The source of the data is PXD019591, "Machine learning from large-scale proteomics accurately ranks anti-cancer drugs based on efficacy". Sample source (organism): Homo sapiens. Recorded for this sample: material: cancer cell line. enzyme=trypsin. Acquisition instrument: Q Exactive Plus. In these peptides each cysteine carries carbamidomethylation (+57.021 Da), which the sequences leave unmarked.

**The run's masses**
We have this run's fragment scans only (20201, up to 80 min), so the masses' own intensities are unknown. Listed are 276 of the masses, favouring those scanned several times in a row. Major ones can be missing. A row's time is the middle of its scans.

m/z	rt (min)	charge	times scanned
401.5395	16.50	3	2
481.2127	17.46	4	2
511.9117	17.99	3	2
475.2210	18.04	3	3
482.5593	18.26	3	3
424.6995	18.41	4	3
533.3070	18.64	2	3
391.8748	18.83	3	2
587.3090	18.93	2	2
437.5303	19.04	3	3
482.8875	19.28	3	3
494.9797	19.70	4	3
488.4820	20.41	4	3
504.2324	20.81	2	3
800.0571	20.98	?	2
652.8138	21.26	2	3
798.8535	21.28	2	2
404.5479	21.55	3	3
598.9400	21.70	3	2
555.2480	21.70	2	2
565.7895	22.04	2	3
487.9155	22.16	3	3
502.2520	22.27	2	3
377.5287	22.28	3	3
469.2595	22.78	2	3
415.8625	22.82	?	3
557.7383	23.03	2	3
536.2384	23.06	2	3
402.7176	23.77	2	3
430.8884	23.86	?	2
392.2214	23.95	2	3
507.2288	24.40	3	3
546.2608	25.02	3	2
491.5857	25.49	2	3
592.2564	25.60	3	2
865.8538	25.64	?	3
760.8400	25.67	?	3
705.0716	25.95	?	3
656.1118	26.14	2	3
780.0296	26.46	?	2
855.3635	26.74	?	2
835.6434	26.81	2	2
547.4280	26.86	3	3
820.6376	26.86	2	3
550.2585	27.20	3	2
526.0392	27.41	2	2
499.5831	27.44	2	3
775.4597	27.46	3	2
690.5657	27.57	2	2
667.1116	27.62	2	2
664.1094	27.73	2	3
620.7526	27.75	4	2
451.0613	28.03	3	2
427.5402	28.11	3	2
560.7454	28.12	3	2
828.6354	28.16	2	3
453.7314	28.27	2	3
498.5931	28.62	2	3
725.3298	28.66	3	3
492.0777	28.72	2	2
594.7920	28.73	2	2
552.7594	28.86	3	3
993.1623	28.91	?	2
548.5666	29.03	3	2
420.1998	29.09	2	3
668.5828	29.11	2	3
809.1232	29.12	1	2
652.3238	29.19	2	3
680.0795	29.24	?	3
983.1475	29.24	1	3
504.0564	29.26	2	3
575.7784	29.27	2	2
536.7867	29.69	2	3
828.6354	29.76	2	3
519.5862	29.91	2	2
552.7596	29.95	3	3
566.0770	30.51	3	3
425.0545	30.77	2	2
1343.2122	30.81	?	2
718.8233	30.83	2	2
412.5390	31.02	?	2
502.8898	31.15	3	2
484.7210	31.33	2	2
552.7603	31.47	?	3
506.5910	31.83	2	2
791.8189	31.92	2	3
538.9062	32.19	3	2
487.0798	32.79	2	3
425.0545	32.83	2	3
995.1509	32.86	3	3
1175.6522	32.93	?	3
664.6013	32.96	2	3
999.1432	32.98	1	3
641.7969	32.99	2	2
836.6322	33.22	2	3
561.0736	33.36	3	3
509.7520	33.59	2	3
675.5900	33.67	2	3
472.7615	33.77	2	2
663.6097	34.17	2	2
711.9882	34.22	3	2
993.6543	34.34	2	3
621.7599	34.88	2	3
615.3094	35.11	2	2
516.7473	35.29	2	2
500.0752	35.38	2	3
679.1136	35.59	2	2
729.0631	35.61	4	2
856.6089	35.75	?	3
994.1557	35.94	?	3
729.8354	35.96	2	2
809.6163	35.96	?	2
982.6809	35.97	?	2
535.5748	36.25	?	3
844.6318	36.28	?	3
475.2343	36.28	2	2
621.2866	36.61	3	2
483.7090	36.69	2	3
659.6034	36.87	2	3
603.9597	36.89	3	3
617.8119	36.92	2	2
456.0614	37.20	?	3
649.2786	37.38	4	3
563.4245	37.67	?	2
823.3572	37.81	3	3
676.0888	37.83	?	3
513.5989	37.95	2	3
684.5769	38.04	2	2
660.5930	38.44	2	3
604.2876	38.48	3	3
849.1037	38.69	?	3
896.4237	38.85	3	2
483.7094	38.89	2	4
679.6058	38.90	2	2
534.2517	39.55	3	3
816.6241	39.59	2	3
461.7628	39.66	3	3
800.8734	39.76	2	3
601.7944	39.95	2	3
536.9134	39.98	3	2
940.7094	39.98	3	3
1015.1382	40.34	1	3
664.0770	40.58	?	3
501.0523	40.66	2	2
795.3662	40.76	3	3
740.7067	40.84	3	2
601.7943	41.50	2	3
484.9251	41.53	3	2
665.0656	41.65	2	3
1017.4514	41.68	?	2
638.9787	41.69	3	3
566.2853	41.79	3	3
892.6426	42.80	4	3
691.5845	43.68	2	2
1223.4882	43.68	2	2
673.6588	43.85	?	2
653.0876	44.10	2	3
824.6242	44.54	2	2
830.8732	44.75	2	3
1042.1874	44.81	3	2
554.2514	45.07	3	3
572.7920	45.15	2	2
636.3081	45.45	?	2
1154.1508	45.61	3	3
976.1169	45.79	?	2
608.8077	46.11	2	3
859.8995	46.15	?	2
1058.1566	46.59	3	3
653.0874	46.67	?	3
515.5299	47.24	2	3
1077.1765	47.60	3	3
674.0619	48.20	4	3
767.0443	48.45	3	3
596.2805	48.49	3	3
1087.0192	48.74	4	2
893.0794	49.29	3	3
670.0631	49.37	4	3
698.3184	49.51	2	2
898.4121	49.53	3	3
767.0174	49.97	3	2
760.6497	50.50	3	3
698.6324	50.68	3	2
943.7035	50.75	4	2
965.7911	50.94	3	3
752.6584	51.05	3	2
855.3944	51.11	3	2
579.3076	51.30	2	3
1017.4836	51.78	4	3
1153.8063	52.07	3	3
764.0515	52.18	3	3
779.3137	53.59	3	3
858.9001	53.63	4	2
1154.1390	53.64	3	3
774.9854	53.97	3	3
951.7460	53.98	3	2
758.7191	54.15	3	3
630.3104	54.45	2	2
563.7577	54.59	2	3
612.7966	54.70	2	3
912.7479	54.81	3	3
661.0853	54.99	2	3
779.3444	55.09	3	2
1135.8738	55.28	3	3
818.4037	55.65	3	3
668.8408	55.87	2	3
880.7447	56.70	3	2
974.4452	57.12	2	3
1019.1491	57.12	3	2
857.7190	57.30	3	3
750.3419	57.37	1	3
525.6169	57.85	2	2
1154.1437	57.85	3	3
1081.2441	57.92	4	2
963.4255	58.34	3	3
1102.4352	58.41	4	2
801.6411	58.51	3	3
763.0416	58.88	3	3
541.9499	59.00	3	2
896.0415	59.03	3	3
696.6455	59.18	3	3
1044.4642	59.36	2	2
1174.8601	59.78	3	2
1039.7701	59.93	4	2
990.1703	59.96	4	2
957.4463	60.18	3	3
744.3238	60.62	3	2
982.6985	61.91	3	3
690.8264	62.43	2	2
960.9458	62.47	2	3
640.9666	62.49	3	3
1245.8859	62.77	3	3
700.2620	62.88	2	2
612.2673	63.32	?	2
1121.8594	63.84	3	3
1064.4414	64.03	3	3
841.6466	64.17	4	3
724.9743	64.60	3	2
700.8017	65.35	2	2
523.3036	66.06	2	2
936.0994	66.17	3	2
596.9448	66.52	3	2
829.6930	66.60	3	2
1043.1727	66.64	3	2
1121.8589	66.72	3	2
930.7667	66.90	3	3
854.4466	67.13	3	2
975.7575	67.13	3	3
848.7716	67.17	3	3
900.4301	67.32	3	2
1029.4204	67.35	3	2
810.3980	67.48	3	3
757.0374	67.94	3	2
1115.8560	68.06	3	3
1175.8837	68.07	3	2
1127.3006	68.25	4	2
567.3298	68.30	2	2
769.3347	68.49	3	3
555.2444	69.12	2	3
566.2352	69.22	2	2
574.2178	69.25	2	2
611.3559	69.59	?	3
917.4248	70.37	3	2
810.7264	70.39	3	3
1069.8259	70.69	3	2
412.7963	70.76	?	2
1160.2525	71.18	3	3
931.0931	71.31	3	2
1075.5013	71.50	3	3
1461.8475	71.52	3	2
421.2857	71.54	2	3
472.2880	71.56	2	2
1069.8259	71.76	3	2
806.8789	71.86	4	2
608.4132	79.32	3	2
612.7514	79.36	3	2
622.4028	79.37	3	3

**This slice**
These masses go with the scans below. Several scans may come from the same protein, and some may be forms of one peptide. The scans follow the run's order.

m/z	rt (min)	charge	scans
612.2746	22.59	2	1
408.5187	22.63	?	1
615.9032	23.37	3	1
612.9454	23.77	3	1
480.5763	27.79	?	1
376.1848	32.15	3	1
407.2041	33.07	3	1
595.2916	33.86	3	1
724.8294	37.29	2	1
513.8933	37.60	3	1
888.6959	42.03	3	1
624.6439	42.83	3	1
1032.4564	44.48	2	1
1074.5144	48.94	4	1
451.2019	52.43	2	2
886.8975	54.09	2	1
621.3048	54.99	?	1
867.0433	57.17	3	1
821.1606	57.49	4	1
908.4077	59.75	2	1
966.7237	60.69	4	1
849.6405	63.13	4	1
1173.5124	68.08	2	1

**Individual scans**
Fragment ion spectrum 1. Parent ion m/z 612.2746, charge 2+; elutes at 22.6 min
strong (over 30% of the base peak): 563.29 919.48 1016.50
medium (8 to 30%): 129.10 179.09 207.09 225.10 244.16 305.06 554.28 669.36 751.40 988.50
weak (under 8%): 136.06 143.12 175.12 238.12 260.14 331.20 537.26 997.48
Peak annotations:
175.12,y1 +R
537.26,y5
751.40,y7 +TI
919.48,y9 +PA
305.06,b2 +HS(ph)
988.50,y10-H3PO4
207.09,b2-H3PO4
563.29,p-H3PO4²⁺
Call: HS(ph)PATISSSTR
Certainty: 0.99

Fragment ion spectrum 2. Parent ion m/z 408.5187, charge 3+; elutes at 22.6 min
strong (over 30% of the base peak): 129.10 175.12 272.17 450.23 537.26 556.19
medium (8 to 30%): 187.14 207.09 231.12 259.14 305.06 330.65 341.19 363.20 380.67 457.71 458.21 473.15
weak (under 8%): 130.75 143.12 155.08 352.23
The same neutral mass as scan 1, in a different charge state and at about the same time. The peaks in common include scan 1's b2, y1 and y5.
Peak annotations:
175.12,y1 +R
363.20,y3 +ST
450.23,y4 +S
537.26,y5 +S
305.06,b2 +HS(ph)
473.15,b4 +PA
259.14,y2-NH3
207.09,b2-H3PO4
556.19,b5-H2O
Call: HS(ph)PATISSSTR
Certainty: 0.99

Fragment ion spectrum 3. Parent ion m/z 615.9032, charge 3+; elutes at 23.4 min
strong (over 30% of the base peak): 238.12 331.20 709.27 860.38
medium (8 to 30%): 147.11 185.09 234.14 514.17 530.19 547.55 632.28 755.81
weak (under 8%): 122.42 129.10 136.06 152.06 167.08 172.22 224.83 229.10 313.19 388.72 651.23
Peak annotations:
147.11,y1 +K
234.14,y2 +S
331.20,y3 +P
632.28,y6 +ADD
860.38,y8 +PM
755.81,y13²⁺
129.10,y1-H2O
313.19,y3-H2O
167.08,b2-H3PO4
238.12,b3-H3PO4
709.27,b13-H3PO4²⁺
185.09,int. PS
229.10,int. PM
514.17,int. SCHE
530.19,int. PMADD
Call: S(ph)PASCHEHPMADDPSK
Certainty: 0.90

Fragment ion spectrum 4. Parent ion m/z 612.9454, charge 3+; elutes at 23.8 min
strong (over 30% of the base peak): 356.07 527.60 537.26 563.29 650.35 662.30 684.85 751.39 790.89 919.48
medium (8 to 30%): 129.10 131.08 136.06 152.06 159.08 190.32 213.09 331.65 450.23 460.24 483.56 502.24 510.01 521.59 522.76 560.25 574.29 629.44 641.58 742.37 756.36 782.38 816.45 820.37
Compared with scan 1, the neutral mass is about 613.28 Da heavier. The peaks in common include that scan's y5, y7 and y9.
Peak annotations:
450.23,y4
537.26,y5 +S
650.35,y6 +I
751.39,y7 +T
919.48,y9 +PA
460.24,y9²⁺
560.25,y15³⁺
159.08,b2 +AS
563.29,y11-H3PO4²⁺
684.85,y13-H3PO4²⁺
742.37,y14-H3PO4²⁺
790.89,y15-H3PO4²⁺
820.37,b8-H3PO4
131.08,a2
213.09,int. PD
Call: ASPDSRHS(ph)PATISSSTR
Certainty: 0.75
Other candidates: ASPDS(ph)RHSPATISSSTR (0.25)
The doubt is over which residue is modified.

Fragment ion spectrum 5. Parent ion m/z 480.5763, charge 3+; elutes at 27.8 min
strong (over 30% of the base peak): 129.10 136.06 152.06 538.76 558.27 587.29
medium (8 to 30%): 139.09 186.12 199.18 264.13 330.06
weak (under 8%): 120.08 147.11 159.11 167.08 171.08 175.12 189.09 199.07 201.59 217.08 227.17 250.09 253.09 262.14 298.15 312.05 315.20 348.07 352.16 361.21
Peak annotations:
147.11,y1 +K
262.14,y2 +D
361.21,y3 +V
186.12,b2 +KG
587.29,b6
129.10,y1-H2O
171.08,b4-NH3²⁺
Call: KGGDQTS(ph)LLVVDK
Certainty: 0.70
Other candidates: KGGDQT(ph)SLLVVDK (0.20)
The doubt is over which residue is modified.

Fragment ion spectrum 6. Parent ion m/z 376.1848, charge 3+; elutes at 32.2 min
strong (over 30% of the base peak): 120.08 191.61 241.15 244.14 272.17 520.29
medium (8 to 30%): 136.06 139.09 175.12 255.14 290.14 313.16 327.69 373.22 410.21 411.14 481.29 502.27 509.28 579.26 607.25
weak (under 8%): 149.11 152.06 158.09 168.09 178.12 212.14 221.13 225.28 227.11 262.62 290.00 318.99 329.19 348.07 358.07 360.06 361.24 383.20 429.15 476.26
Peak annotations:
175.12,y1 +R
272.17,y2 +P
373.22,y3 +T
520.29,y4 +F
244.14,b2 +SR
411.14,b3 +S(ph)
607.25,b5 +PV
158.09,y1-NH3
255.14,y2-NH3
502.27,y4-H2O
227.11,b2-NH3
313.16,b3-H3PO4
410.21,b4-H3PO4
509.28,b5-H3PO4
579.26,a5
120.08,imm(F)
Call: SRS(ph)PVFTPR
Certainty: 0.99

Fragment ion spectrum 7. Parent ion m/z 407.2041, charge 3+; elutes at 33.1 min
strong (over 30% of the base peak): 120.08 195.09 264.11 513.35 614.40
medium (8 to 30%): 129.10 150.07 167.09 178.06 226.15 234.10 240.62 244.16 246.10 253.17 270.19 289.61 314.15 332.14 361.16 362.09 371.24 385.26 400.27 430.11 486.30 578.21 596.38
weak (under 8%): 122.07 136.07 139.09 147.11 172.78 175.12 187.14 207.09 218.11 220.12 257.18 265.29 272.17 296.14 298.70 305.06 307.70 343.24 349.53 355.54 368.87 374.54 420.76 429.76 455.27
Peak annotations:
147.11,y1 +K
244.16,y2 +P
400.27,y3 +R
513.35,y4 +L
257.18,y4²⁺
614.40,y5 +T
307.70,y5²⁺
429.76,y7²⁺ +PF
195.09,b2 +GH
362.09,b3 +S(ph)
129.10,y1-H2O
226.15,y2-H2O
596.38,y5-H2O
298.70,y5-H2O²⁺
420.76,y7-H2O²⁺
264.11,b3-H3PO4
361.16,b4-H3PO4
167.09,a2
374.54,p-H3PO4³⁺
270.19,int. LR
305.06,int. HS(ph)
371.24,int. TLR
120.08,imm(F)
Call: GHS(ph)PFTLRPK
Certainty: 0.99

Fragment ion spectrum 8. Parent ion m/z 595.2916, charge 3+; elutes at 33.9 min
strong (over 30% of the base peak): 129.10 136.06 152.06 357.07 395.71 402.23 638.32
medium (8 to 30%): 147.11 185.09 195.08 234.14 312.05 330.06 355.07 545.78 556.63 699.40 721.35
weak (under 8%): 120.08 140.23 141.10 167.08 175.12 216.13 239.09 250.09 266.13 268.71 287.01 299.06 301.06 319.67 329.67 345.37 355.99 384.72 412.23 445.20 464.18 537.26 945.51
Peak annotations:
147.11,y1 +K
234.14,y2 +S
402.23,y4 +PA
699.40,y7 +PSL
216.13,b2 +KS
445.20,b5 +GGD
129.10,y1-H2O
384.72,y8-H3PO4²⁺
120.08,imm(F)
Call: KSGGDFKPTS(ph)PSLPASK
Certainty: 0.90

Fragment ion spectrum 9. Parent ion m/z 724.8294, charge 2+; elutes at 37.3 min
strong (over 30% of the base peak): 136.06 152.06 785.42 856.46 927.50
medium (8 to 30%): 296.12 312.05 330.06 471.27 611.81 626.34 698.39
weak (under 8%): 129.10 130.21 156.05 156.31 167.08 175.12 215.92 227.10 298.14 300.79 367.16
Peak annotations:
175.12,y1 +R
471.27,y4 +PQA
698.39,y7 +GGL
785.42,y8 +S
856.46,y9 +A
927.50,y10 +A
611.81,y13-H3PO4²⁺
227.10,int. PE
298.14,int. PEA
Call: GAS(ph)PEAASGGLPQAR
Certainty: 0.99

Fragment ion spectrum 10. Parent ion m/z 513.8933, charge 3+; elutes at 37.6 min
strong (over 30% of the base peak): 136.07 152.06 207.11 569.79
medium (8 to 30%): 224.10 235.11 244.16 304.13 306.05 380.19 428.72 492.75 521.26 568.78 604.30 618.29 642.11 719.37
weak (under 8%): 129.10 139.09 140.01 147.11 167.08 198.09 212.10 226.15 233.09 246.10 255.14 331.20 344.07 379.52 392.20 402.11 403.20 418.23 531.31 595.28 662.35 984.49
Peak annotations:
147.11,y1 +K
244.16,y2 +P
331.20,y3 +S
418.23,y4 +S
531.31,y5 +L
662.35,y6 +M
719.37,y7 +G
428.72,y8²⁺ +H
984.49,y10 +GA
492.75,y10²⁺
521.26,y11²⁺ +G
569.79,y12²⁺ +P
380.19,y12³⁺
235.11,b2 +AY
402.11,b3 +S(ph)
129.10,y1-H2O
226.15,y2-H2O
604.30,y13-H3PO4²⁺
304.13,b3-H3PO4
207.11,a2
212.10,int. PGG
Call: AYS(ph)PGGAHGMLSSPK
Certainty: 0.99

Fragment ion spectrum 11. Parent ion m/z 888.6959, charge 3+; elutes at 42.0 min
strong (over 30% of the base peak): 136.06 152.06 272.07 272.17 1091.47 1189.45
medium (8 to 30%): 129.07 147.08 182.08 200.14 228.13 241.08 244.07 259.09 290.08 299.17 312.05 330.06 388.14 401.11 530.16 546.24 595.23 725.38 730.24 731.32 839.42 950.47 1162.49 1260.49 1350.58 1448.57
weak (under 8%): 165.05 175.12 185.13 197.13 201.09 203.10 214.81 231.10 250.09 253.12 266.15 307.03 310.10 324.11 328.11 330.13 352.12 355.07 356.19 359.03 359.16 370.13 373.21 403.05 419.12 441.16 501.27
Peak annotations:
175.12,y1 +R
272.17,y2 +P
1189.45,y9
595.23,y9²⁺
1260.49,y10 +A
1448.57,y12 +ST
290.08,b2 +EC
419.12,b3 +E
1091.47,y9-H3PO4
546.24,y9-H3PO4²⁺
1350.58,y12-H3PO4
272.07,b2-H2O
401.11,b3-H2O
530.16,b4-H2O
730.24,b6-H2O
185.13,int. AI
200.14,int. IN-CO
201.09,int. EA
228.13,int. IN
231.10,int. EE-CO
241.08,int. EE-H2O
259.09,int. EE
299.17,int. AIN
330.13,int. EEA
356.19,int. NIQ
370.13,int. EEE-H2O
388.14,int. EEE
Call: ECEEEAINIQSTAPEEEHES(ph)PR
Certainty: 0.90

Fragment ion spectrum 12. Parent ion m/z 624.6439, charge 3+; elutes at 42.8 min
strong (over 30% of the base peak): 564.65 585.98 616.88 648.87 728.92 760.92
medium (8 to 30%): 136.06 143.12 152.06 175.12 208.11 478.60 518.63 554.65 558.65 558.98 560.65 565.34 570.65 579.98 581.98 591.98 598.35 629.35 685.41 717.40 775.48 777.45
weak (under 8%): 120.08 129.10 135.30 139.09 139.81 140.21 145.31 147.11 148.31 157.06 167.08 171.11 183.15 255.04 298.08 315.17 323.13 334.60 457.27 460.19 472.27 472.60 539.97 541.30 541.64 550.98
Peak annotations:
175.12,y1 +R
629.35,y5
315.17,y5²⁺
598.35,y10²⁺
648.87,y11²⁺ +T
717.40,y12²⁺ +H
760.92,y13²⁺ +S
539.97,y14³⁺ +P
255.04,b2 +SS(ph)
565.34,y5-CH4SO
775.48,y7-CH4SO
616.88,y11-CH4SO²⁺
685.41,y12-CH4SO²⁺
728.92,y13-CH4SO²⁺
157.06,b2-H3PO4
591.98,p-H3PO4³⁺
Call: SS(ph)PSHTISRPIPM(ox)PIR
Certainty: 0.60
Other candidates: S(ph)SPSHTISRPIPM(ox)PIR (0.30)
The doubt is over which residue is modified.

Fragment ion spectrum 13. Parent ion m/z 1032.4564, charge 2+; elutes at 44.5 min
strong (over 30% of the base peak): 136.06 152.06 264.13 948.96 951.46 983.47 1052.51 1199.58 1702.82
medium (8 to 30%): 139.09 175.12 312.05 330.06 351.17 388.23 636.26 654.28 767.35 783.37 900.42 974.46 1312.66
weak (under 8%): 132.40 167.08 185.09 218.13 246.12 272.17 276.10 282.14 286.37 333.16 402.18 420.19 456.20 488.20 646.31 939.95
Peak annotations:
175.12,y1 +R
388.23,y3 +NV
646.31,y5 +EE
783.37,y6 +H
951.46,y8 +PA
1052.51,y9 +T
1199.58,y10 +F
1312.66,y11 +I
900.42,y16²⁺
948.96,y17²⁺ +P
939.95,y17-H2O²⁺
167.08,b2-H3PO4
264.13,b3-H3PO4
351.17,b4-H3PO4
654.28,b7-H3PO4
767.35,b8-H3PO4
983.47,p-H3PO4²⁺
282.14,int. PPS
488.20,int. PSSSE
Call: S(ph)PPSSSEIFTPAHEENVR
Certainty: 0.85
Other candidates: SPPSSS(ph)EIFTPAHEENVR (0.10)
The doubt is over which residue is modified.

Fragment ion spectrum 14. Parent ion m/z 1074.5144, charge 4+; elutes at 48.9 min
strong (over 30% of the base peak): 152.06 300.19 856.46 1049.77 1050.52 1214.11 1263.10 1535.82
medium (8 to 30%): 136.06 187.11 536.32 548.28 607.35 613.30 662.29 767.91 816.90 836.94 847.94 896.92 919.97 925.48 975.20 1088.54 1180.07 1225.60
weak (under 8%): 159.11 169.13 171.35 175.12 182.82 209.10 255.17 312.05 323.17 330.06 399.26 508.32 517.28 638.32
Peak annotations:
175.12,y1 +R
856.46,y7
662.29,y10²⁺ +HYS(ph)
816.90,y13²⁺ +PVI
1180.07,y20²⁺
187.11,b2 +SV
300.19,b3 +L
399.26,b4 +V
536.32,b5 +H
607.35,b6 +A
1535.82,b16
836.94,b17²⁺ +H
925.48,y8-H3PO4
1088.54,y9-H3PO4
1225.60,y10-H3PO4
613.30,y10-H3PO4²⁺
767.91,y13-H3PO4²⁺
1263.10,y22-H3PO4²⁺
159.11,a2
508.32,a5
209.10,int. HA
Call: SVLVHAGSQGQSSALLHPS(ph)PTNQQASPVIHYS(ph)PTNQQLR
Certainty: 0.70
Other candidates: SVLVHAGSQGQSSALLHPSPTNQQAS(ph)PVIHYS(ph)PTNQQLR (0.15)
The doubt is over which residue is modified.

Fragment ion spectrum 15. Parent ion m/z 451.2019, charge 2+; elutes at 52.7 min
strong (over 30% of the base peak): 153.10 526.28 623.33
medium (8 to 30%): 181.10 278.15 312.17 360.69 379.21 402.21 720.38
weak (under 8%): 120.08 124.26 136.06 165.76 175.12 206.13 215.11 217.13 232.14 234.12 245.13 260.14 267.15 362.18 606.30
Peak annotations:
175.12,y1 +R
379.21,y3 +FG
526.28,y4 +F
623.33,y5 +P
312.17,y5²⁺
720.38,y6 +P
360.69,y6²⁺
215.11,y2-NH3
362.18,y3-NH3
606.30,y5-NH3
181.10,b2-H3PO4
278.15,b3-H3PO4
402.21,p-H3PO4²⁺
217.13,int. PF-CO
245.13,int. PF
120.08,imm(F)
Call: T(ph)PPFFGR
Certainty: 0.99

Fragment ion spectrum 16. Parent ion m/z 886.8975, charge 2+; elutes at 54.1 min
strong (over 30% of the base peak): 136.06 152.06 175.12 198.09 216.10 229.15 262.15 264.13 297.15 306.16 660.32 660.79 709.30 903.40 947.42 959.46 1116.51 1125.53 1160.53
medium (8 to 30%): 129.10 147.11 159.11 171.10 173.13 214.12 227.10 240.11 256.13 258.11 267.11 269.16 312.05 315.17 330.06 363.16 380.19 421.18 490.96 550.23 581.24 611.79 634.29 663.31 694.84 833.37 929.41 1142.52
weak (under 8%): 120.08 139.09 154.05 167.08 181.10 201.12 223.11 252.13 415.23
Peak annotations:
175.12,y1 +R
306.16,y2 +M
421.18,y3 +D
550.23,y4 +E
663.31,y5 +L
216.10,b3 +GAS
315.17,b4 +V
833.37,y7-H3PO4
947.42,y8-H3PO4
1160.53,y10-H3PO4
198.09,b3-H2O
297.15,b4-H2O
Call: GASVSINVNTS(ph)LEDMR
Certainty: 0.55
Other candidates: GASVSINVNT(ph)SLEDMR (0.45)
The doubt is over which residue is modified.

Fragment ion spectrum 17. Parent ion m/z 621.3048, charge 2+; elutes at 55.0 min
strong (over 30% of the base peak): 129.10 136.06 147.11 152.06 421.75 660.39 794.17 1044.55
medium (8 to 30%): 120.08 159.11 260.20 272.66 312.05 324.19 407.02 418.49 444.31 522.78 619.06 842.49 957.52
Peak annotations:
147.11,y1 +K
260.20,y2 +L
444.31,y4 +LA
660.39,y6 +TD
129.10,y1-H2O
842.49,y8-H3PO4
421.75,y8-H3PO4²⁺
957.52,y9-H3PO4
1044.55,y10-H3PO4
522.78,y10-H3PO4²⁺
159.11,a2
Call: VSDS(ph)LTDLALK
Certainty: 0.90
Other candidates: VS(ph)DSLTDLALK (0.05)
The doubt is over which residue is modified.

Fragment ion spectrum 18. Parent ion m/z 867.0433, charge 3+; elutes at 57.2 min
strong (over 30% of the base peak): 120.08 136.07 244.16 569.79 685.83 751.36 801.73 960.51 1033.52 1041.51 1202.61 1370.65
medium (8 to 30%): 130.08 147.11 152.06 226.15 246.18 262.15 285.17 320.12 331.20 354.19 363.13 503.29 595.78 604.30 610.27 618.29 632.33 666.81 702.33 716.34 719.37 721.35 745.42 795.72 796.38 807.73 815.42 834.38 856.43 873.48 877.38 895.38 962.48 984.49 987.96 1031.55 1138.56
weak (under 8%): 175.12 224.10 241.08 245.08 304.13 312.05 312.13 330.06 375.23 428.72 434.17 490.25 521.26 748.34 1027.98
Compared with scan 10, the neutral mass is about 1059.45 Da heavier. The peaks in common include scan 10's y1, y2, y3, y7, y8²⁺, y10, y11²⁺ and y12²⁺.
Peak annotations:
147.11,y1 +K
244.16,y2 +P
331.20,y3 +S
719.37,y7
856.43,y8 +H
428.72,y8²⁺
984.49,y10 +GA
1041.51,y11 +G
521.26,y11²⁺
1138.56,y12 +P
569.79,y12²⁺
285.17,b2 +RQ
130.08,y1-NH3
226.15,y2-H2O
604.30,y13-H3PO4²⁺
1370.65,y14-H3PO4
685.83,y14-H3PO4²⁺
721.35,y15-H3PO4²⁺
354.19,b3-H3PO4
702.33,b7-H3PO4
815.42,b8-H3PO4
895.38,b8-H2O
962.48,b9-H3PO4
1033.52,b10-H3PO4
834.38,p-H3PO4³⁺
120.08,imm(F)
Call: RQS(ph)FGGSLFAYS(ph)PGGAHGMLSSPK
Certainty: 0.80
Other candidates: RQSFGGS(ph)LFAYS(ph)PGGAHGMLSSPK (0.15)
The doubt is over which residue is modified.

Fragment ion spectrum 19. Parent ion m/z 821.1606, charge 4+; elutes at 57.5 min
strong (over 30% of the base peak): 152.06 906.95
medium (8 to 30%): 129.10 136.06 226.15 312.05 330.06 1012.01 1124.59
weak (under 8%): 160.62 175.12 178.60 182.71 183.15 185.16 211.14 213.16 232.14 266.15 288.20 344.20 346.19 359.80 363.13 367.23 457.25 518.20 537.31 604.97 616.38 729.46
Peak annotations:
175.12,y1 +R
288.20,y2 +L
616.38,y5 +QSI
729.46,y6 +I
906.95,y16²⁺
604.97,y16³⁺
1012.01,y18²⁺ +PL
1124.59,y20²⁺ +PK
211.14,b2 +LP
183.15,a2
226.15,int. PK
266.15,int. PPA
Call: LPS(ph)VEEAEVPKPLPPASKDEDEDIQSILR
Certainty: 0.90

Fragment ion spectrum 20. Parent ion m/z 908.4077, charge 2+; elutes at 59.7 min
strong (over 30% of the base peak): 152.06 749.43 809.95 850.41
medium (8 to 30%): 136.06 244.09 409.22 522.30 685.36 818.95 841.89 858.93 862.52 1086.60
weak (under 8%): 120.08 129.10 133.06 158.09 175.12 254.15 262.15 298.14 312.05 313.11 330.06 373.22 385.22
Peak annotations:
175.12,y1 +R
262.15,y2 +S
409.22,y3 +F
522.30,y4 +L
749.43,y6 +NL
862.52,y7 +I
1086.60,y9 +SH
244.09,b2 +DQ
158.09,y1-NH3
841.89,y14-H2O²⁺
313.11,b3-H3PO4
120.08,imm(F)
Call: DQS(ph)TSMSHINLLFSR
Certainty: 0.55
Other candidates: DQST(ph)SMSHINLLFSR (0.20); DQSTS(ph)MSHINLLFSR (0.20)
The doubt is over which residue is modified.

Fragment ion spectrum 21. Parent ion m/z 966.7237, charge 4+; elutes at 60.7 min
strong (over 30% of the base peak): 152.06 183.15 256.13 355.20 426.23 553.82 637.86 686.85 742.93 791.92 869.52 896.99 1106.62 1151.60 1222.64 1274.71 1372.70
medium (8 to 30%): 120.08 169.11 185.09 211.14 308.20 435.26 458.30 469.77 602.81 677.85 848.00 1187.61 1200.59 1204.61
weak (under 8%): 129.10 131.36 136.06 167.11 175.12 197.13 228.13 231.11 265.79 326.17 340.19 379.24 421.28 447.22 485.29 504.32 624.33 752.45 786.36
Peak annotations:
458.30,y4
869.52,y8
435.26,y8²⁺
1204.61,y11 +PAS(ph)
602.81,y11²⁺
1372.70,y13 +PA
686.85,y13²⁺
791.92,y15²⁺ +PI
896.99,y17²⁺ +PI
129.10,y1-H2O
469.77,y9-H3PO4²⁺
1106.62,y11-H3PO4
553.82,y11-H3PO4²⁺
1274.71,y13-H3PO4
637.86,y13-H3PO4²⁺
677.85,y13-H2O²⁺
742.93,y15-H3PO4²⁺
848.00,y17-H3PO4²⁺
231.11,a3
183.15,int. PL-CO
185.09,int. PS
197.13,int. PV
211.14,int. PL
256.13,int. PSA
308.20,int. PIP
326.17,int. PLD
340.19,int. LEP
379.24,int. PIPA
624.33,int. PVGQLE
Call: GSNPLDGRDS(ph)PSAGGPVGQLEPIPIPAPAS(ph)PGTRPTLK
Certainty: 0.50
Other candidates: GS(ph)NPLDGRDSPSAGGPVGQLEPIPIPAPAS(ph)PGTRPTLK (0.05)
The doubt is over which residue is modified.

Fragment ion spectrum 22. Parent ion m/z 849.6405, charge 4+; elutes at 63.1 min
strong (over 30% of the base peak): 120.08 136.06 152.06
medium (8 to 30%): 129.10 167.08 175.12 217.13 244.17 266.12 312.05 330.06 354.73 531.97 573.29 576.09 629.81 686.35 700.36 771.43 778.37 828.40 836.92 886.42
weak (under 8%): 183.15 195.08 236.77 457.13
Peak annotations:
700.36,y6
886.42,y8 +AD
629.81,b11²⁺
686.35,b12²⁺ +L
836.92,b15²⁺ +DSV
129.10,y1-H2O
778.37,b14-H2O²⁺
828.40,b15-NH3²⁺
120.08,imm(F)
Call: KPLSTHSTEYNLDSVPS(ph)PAEEFADFATFSK
Certainty: 0.45
Other candidates: KPLSTHSTEYNLDS(ph)VPSPAEEFADFATFSK (0.10)
The doubt is over which residue is modified.

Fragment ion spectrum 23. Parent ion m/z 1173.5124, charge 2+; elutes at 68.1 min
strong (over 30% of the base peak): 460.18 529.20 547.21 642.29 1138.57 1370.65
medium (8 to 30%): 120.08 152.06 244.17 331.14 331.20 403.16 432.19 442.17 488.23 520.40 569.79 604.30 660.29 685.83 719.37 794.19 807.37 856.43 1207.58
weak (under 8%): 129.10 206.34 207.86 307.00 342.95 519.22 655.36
Compared with scan 10, this peptide measures about 806.35 Da heavier. Recurring here: that scan's y2, y3, y7 and y12²⁺.
Peak annotations:
244.17,y2 +PK
331.20,y3 +S
719.37,y7
856.43,y8 +H
1138.57,y12
569.79,y12²⁺
403.16,b4
460.18,b5 +G
547.21,b6 +S
807.37,b8 +LF
129.10,y1-H2O
1207.58,y13-H3PO4
604.30,y13-H3PO4²⁺
1370.65,y14-H3PO4
685.83,y14-H3PO4²⁺
442.17,b5-H2O
529.20,b6-H2O
642.29,b7-H2O
432.19,a5
519.22,a6
120.08,imm(F)
Call: (pyro)-QSFGGSLFAYS(ph)PGGAHGMLSSPK
Certainty: 0.99

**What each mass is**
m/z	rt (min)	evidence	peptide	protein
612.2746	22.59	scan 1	HS(ph)PATISSSTR	TBX3
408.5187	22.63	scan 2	HS(ph)PATISSSTR	TBX3
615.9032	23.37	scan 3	S(ph)PASCHEHPMADDPSK	OSBPL10
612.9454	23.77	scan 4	ASPDSRHS(ph)PATISSSTR (site uncertain)	TBX3
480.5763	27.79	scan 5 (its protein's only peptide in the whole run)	KGGDQTS(ph)LLVVDK (site uncertain)	PDZK1 (or a close relative) (rests on one peptide)
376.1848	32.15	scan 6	SRS(ph)PVFTPR	VAV2
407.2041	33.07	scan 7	GHS(ph)PFTLRPK	SOWAHC
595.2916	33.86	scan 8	KSGGDFKPTS(ph)PSLPASK	KIAA1217
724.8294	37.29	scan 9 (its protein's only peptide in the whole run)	GAS(ph)PEAASGGLPQAR	XBP1 (rests on one peptide)
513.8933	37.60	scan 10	AYS(ph)PGGAHGMLSSPK	ARID3A
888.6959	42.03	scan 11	ECEEEAINIQSTAPEEEHES(ph)PR	UTRN
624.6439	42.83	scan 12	SS(ph)PSHTISRPIPM(ox)PIR (site uncertain)	DTNA
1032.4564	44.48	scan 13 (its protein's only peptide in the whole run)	S(ph)PPSSSEIFTPAHEENVR (site uncertain)	MCRIP1 (rests on one peptide)
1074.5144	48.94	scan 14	SVLVHAGSQGQSSALLHPS(ph)PTNQQASPVIHYS(ph)PTNQQLR (site uncertain)	NFATC2
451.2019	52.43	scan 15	T(ph)PPFFGR	RBM14
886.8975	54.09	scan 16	GASVSINVNTS(ph)LEDMR (site uncertain)	SLC26A6
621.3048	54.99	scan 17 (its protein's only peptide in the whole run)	VSDS(ph)LTDLALK (site uncertain)	ASCC3 (rests on one peptide)
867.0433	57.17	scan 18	RQS(ph)FGGSLFAYS(ph)PGGAHGMLSSPK (site uncertain)	ARID3A
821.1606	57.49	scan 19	LPS(ph)VEEAEVPKPLPPASKDEDEDIQSILR	LAD1
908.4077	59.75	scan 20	DQS(ph)TSMSHINLLFSR (site uncertain)	FAM171A1
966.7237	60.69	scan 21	GSNPLDGRDS(ph)PSAGGPVGQLEPIPIPAPAS(ph)PGTRPTLK (uncertain)	ARHGEF17, if the peptide is right
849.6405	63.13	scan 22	KPLSTHSTEYNLDSVPS(ph)PAEEFADFATFSK (only a guess)	AFTPH, if the peptide is right
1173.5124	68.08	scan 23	(pyro)-QSFGGSLFAYS(ph)PGGAHGMLSSPK	ARID3A

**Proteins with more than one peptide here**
- Scans 1, 2 and 4: 2 peptides of T-box transcription factor TBX3 (TBX3, O15119). These scans cover residues 431-447 of its 743 residues.
- Scans 10, 18 and 23: 3 peptides of AT-rich interactive domain-containing protein 3A (ARID3A, Q99856). These scans cover residues 351-374 of its 593 residues.